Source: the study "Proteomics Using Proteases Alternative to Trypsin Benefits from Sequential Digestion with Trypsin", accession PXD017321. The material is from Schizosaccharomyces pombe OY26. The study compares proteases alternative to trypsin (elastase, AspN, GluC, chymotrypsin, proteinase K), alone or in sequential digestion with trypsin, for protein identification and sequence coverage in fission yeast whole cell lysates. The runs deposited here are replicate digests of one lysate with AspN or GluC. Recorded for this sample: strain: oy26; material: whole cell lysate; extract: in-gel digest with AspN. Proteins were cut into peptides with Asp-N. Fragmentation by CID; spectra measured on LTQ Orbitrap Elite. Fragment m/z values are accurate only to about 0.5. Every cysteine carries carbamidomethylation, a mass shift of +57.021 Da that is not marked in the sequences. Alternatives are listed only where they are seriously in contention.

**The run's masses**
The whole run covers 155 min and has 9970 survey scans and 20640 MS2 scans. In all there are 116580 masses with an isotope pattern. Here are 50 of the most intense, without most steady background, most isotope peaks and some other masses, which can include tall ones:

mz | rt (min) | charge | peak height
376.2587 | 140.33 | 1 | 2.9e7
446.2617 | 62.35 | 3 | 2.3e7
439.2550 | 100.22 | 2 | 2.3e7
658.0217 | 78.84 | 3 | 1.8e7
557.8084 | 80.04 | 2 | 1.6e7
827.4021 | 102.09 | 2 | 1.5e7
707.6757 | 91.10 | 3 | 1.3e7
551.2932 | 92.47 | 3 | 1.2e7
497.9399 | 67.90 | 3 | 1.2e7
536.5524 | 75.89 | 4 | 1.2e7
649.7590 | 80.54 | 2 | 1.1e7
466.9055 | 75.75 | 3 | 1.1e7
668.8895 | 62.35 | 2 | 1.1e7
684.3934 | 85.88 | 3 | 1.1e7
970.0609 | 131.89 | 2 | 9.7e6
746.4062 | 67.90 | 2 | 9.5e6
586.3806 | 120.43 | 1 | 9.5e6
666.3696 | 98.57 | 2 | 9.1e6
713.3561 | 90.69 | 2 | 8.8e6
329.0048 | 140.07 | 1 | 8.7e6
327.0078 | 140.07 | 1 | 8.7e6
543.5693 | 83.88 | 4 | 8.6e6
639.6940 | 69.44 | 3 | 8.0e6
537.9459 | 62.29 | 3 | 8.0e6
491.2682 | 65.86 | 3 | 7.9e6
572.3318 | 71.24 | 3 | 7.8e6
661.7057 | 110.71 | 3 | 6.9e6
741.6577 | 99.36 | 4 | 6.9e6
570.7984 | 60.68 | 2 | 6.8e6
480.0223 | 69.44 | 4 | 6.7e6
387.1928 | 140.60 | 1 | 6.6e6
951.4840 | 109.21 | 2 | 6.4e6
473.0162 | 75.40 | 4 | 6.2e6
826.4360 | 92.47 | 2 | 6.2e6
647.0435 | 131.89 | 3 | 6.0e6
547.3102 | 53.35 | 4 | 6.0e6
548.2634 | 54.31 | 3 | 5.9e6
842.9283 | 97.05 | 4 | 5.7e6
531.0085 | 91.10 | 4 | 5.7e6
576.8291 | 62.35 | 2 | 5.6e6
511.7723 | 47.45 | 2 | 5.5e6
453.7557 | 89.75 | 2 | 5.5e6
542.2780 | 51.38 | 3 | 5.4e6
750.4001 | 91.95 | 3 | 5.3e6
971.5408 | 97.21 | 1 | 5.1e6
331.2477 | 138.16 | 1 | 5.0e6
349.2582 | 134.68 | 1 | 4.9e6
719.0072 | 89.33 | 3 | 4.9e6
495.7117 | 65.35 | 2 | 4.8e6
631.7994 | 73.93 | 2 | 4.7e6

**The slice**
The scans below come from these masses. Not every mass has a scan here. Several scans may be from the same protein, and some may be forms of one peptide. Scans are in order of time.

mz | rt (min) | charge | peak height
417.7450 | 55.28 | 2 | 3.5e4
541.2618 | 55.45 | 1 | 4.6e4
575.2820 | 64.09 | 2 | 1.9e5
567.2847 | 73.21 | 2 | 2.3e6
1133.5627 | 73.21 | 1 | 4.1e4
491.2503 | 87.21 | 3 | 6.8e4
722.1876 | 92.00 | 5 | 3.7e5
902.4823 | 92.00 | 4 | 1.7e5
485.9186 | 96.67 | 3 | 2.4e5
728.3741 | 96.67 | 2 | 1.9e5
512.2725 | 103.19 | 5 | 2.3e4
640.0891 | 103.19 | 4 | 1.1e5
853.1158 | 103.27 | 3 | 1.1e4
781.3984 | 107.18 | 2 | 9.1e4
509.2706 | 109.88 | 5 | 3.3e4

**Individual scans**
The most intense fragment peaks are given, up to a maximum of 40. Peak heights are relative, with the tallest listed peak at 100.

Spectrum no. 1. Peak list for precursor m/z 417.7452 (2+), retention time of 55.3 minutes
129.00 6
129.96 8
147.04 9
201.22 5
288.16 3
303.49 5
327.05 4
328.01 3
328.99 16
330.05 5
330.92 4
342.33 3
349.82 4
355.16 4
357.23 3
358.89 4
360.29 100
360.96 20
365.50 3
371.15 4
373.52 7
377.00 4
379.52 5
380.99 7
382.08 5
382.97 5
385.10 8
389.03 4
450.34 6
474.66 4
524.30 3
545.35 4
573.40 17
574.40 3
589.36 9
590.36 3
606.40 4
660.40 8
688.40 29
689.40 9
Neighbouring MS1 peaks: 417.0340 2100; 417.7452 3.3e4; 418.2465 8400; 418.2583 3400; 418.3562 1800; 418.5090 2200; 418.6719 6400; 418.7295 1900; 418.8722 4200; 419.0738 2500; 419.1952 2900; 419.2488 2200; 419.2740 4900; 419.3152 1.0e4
Interpretation: DLRFGVK, very strong
Fragment annotation:
| m/z | ion |
|---|---|
| 147.04 | y1 |
| 450.34 | y4 |
| 606.40 | y5 |
| 360.29 | y6 2+ |
| 385.10 | b3 |
| 589.36 | b5 |
| 688.40 | b6 |
| 201.22 | a2 |
| 357.23 | a3 |
| 660.40 | a6 |
| 590.36 | b5 isotope |
| 689.40 | b6 isotope |

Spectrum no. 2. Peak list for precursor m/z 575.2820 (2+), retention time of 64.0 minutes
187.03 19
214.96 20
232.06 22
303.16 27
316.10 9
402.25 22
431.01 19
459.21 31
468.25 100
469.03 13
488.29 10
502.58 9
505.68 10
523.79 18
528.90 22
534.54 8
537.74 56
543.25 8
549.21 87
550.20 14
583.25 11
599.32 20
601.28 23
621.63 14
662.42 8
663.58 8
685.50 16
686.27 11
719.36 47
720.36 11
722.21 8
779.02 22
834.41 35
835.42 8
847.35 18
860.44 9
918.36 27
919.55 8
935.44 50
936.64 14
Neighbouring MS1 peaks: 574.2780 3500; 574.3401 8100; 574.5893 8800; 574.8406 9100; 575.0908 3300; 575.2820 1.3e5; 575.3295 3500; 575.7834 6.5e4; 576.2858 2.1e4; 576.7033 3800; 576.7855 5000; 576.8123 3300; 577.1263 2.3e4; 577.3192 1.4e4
Interpretation: DVTDGIM(ox)VARG, very strong
Fragment annotation:
| m/z | ion |
|---|---|
| 232.06 | y2 |
| 303.16 | y3 |
| 402.25 | y4 |
| 549.21 | y5 |
| 662.42 | y6 |
| 719.36 | y7 |
| 834.41 | y8 |
| 935.44 | y9 |
| 468.25 | y9 2+ |
| 214.96 | b2 |
| 316.10 | b3 |
| 431.01 | b4 |
| 488.29 | b5 |
| 601.28 | b6 |
| 847.35 | b8 |
| 918.36 | b9 |
| 537.74 | b10 2+ |
| 459.21 | y9-H2O 2+ |
| 583.25 | b6-H2O |
| 187.03 | a2 |
| 550.20 | y5 isotope |
| 720.36 | y7 isotope |
| 835.42 | y8 isotope |
| 919.55 | b9 isotope |
| 936.64 | y9 isotope |

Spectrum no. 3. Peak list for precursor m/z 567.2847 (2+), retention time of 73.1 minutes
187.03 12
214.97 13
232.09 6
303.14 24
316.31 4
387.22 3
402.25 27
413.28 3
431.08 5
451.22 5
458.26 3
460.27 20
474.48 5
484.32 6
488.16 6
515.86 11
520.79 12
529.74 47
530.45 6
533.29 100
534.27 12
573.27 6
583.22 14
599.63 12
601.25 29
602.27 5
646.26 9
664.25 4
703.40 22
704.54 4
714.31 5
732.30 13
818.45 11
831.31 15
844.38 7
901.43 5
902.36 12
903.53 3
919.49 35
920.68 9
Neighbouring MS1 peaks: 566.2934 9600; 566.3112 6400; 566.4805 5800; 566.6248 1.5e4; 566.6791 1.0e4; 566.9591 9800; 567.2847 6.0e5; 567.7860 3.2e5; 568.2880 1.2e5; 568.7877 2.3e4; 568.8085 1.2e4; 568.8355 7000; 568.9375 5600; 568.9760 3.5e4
Against scan 2, this peptide measures about 15.99 Da lighter. Recurring here: that scan's b2, b3, b4, b5, b6, y2, y3 and y4. Moved by the same mass, divided by the ion's charge: scan 2's b8 to 831.31, b9 to 902.36, b10 2+ to 529.74, y5 to 533.29, y6 to 646.26.
Interpretation: DVTDGIMVARG, very strong
Fragment annotation:
| m/z | ion |
|---|---|
| 232.09 | y2 |
| 303.14 | y3 |
| 402.25 | y4 |
| 533.29 | y5 |
| 646.26 | y6 |
| 703.40 | y7 |
| 818.45 | y8 |
| 919.49 | y9 |
| 214.97 | b2 |
| 316.31 | b3 |
| 431.08 | b4 |
| 488.16 | b5 |
| 601.25 | b6 |
| 732.30 | b7 |
| 831.31 | b8 |
| 902.36 | b9 |
| 529.74 | b10 2+ |
| 901.43 | y9-H2O |
| 451.22 | y9-H2O 2+ |
| 413.28 | b4-H2O |
| 583.22 | b6-H2O |
| 714.31 | b7-H2O |
| 187.03 | a2 |
| 573.27 | a6 |
| 460.27 | y9 2+ or a5 |
| 534.27 | y5 isotope |
| 602.27 | b6 isotope |
| 704.54 | y7 isotope |
| 903.53 | b9 isotope |
| 920.68 | y9 isotope |

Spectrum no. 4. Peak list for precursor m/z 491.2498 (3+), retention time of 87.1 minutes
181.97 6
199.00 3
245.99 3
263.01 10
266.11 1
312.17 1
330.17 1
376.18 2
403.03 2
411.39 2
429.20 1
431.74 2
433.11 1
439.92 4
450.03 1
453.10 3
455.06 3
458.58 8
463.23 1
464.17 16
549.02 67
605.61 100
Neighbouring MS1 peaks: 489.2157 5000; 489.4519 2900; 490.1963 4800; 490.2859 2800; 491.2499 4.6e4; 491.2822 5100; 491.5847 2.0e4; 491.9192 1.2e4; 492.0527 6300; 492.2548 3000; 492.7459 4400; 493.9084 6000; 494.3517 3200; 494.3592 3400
Interpretation: DM(ox)IFASFIRRAE, strong
Fragment annotation:
| m/z | ion |
|---|---|
| 439.92 | y7 2+ |
| 549.02 | y9 2+ |
| 605.61 | y10 2+ |
| 453.10 | y11 3+ |
| 263.01 | b2 |
| 376.18 | b3 |

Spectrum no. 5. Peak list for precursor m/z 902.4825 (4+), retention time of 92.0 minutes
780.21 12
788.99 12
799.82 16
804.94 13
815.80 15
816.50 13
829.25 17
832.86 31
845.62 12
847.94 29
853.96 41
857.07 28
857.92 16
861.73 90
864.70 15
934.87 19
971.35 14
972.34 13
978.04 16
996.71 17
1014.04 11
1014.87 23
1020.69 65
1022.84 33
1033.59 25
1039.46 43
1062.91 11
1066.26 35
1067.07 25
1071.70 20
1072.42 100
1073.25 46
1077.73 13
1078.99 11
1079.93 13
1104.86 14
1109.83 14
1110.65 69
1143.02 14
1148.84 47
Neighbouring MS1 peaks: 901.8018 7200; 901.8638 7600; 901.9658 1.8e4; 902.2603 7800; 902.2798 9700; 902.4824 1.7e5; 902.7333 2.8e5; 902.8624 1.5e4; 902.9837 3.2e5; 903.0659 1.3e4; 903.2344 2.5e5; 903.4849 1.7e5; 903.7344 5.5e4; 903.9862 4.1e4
Interpretation: DVIHIREVLGEEGKNIKIICKIENQQGVNNF, strong
Fragment annotation:
| m/z | ion |
|---|---|
| 845.62 | b15 2+ |
| 1022.84 | b18 2+ |

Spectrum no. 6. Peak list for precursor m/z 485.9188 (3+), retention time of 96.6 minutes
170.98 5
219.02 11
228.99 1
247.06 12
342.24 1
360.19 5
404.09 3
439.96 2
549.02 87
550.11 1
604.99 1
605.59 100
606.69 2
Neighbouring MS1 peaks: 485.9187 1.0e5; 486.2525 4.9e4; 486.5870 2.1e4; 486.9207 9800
Compared with scan 4, this peptide measures about 15.99 Da lighter. The peaks in common include scan 4's y9 2+ and y10 2+. Moved by the same mass: scan 4's b2 to 247.06, b3 to 360.19.
Interpretation: DMIFASFIRRAE, strong
Fragment annotation:
| m/z | ion |
|---|---|
| 549.02 | y9 2+ |
| 605.59 | y10 2+ |
| 404.09 | y10 3+ |
| 247.06 | b2 |
| 360.19 | b3 |
| 219.02 | y2 or a2 |

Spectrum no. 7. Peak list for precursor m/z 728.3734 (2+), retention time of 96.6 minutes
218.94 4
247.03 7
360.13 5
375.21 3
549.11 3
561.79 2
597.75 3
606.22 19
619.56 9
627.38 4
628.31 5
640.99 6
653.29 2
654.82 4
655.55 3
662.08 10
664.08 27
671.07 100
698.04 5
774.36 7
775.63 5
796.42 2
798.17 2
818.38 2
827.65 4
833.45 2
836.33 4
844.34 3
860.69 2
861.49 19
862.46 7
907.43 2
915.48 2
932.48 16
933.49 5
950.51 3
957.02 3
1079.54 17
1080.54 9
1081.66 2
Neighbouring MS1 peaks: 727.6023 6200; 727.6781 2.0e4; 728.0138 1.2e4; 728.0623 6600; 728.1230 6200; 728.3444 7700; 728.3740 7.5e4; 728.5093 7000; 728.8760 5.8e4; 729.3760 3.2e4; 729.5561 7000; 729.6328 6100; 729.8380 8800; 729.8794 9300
Interpretation: DMIFASFIRRAE, strong
Fragment annotation:
| m/z | ion |
|---|---|
| 375.21 | y3 |
| 671.07 | y11 2+ |
| 247.03 | b2 |
| 360.13 | b3 |
| 619.56 | b10 2+ |
| 627.38 | y5-NH3 |
| 774.36 | y6-NH3 |
| 861.49 | y7-NH3 |
| 932.48 | y8-NH3 |
| 1079.54 | y9-NH3 |
| 662.08 | y11-H2O 2+ |
| 907.43 | b8-H2O |
| 862.46 | y7-NH3 isotope |
| 933.49 | y8-NH3 isotope |
| 1080.54 | y9-NH3 isotope |

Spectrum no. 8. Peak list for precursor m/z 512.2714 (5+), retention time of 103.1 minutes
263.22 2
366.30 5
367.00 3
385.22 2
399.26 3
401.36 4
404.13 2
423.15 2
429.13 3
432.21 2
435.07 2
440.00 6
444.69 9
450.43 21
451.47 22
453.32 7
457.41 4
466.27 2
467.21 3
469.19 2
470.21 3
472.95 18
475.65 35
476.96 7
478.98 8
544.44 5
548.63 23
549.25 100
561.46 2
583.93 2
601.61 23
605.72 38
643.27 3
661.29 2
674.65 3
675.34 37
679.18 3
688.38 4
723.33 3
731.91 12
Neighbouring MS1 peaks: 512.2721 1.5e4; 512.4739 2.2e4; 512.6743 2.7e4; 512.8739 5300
Interpretation: DLRFGVKNGVDM(ox)IFASFIRRAE, strong
Fragment annotation:
| m/z | ion |
|---|---|
| 475.65 | y8 2+ |
| 549.25 | y9 2+ |
| 605.72 | y10 2+ |
| 385.22 | b3 |
| 688.38 | b6 |
| 601.61 | b11 2+ |
| 675.34 | b12 2+ |
| 450.43 | b12 3+ |

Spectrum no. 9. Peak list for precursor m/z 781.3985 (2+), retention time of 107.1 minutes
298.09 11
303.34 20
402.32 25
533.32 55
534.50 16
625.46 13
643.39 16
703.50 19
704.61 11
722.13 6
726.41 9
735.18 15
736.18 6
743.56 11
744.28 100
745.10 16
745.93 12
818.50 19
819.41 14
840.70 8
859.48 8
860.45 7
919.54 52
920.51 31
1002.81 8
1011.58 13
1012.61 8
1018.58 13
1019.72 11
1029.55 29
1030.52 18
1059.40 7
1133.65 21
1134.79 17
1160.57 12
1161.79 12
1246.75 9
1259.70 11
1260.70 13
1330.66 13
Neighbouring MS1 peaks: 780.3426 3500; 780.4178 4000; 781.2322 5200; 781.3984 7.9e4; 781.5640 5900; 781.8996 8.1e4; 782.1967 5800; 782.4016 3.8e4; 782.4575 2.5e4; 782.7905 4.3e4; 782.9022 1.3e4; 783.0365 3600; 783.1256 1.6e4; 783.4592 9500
Compared with scan 3, the neutral mass is about 428.23 Da heavier. Recurring here: that scan's y3, y4, y5, y7, y8 and y9. Moved by the same mass: that scan's b2 to 643.39 (b6 here), b4 to 859.48 (b8 here), b6 to 1029.55 (b10 here), b7 to 1160.57 (b11 here), b8 to 1259.70 (b12 here).
Interpretation: DSILDVTDGIMVARG, very strong
Fragment annotation:
| m/z | ion |
|---|---|
| 303.34 | y3 |
| 402.32 | y4 |
| 533.32 | y5 |
| 703.50 | y7 |
| 818.50 | y8 |
| 919.54 | y9 |
| 1018.58 | y10 |
| 1133.65 | y11 |
| 1246.75 | y12 |
| 643.39 | b6 |
| 859.48 | b8 |
| 1029.55 | b10 |
| 1160.57 | b11 |
| 1259.70 | b12 |
| 1330.66 | b13 |
| 298.09 | b3-H2O |
| 625.46 | b6-H2O |
| 726.41 | b7-H2O |
| 1011.58 | b10-H2O |
| 744.28 | b14 2+ or b7 |
| 534.50 | y5 isotope |
| 704.61 | y7 isotope |
| 920.51 | y9 isotope |
| 1012.61 | b10-H2O isotope |
| 1030.52 | b10 isotope |
| 1134.79 | y11 isotope |

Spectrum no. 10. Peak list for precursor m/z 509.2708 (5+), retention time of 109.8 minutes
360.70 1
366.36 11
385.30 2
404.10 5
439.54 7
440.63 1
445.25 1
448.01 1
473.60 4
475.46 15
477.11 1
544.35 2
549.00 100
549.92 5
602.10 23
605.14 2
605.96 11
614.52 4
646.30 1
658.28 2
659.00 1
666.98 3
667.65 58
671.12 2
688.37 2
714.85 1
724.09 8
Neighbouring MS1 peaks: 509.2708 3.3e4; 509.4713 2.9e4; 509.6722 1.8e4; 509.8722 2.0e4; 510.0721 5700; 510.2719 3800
Against scan 8, this peptide measures about 15.00 Da lighter. Shared peaks include scan 8's b6, b11 2+, y8 2+ and y9 2+. Shifted by that mass, divided by the ion's charge: scan 8's b12 2+ to 667.65.
Interpretation: DLRFGVKN(deam)GVDMIFASFIRRAE, moderate
Fragment annotation:
| m/z | ion |
|---|---|
| 475.46 | y8 2+ |
| 549.00 | y9 2+ |
| 688.37 | b6 |
| 602.10 | b11 2+ |
| 667.65 | b12 2+ |
| 724.09 | b13 2+ |

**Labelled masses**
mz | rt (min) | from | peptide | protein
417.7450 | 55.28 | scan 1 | DLRFGVK | pyk1
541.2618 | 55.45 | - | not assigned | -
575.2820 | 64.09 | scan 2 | DVTDGIM(ox)VARG | pyk1
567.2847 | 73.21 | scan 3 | DVTDGIMVARG | pyk1
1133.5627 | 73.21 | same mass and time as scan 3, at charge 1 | DVTDGIMVARG | pyk1
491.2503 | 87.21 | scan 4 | DM(ox)IFASFIRRAE | pyk1
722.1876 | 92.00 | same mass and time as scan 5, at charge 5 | DVIHIREVLGEEGKNIKIICKIENQQGVNNF | pyk1
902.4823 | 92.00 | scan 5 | DVIHIREVLGEEGKNIKIICKIENQQGVNNF | pyk1
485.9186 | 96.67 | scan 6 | DMIFASFIRRAE | pyk1
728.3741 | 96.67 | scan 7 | DMIFASFIRRAE | pyk1
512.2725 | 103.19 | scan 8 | DLRFGVKNGVDM(ox)IFASFIRRAE | pyk1
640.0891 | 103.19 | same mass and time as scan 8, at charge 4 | DLRFGVKNGVDM(ox)IFASFIRRAE | pyk1
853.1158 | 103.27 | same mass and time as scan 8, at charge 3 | DLRFGVKNGVDM(ox)IFASFIRRAE | pyk1
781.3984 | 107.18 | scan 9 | DSILDVTDGIMVARG | pyk1
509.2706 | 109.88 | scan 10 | DLRFGVKN(deam)GVDMIFASFIRRAE (uncertain) | pyk1, if the peptide is right

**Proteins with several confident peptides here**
- Scans 1, 2, 3, 4, 5, 6, 7, 8 and 9: 6 peptides of Pyruvate kinase (pyk1, Q10208). These scans cover residues 205-272 of its 509 residues. Scan 10 may belong here too.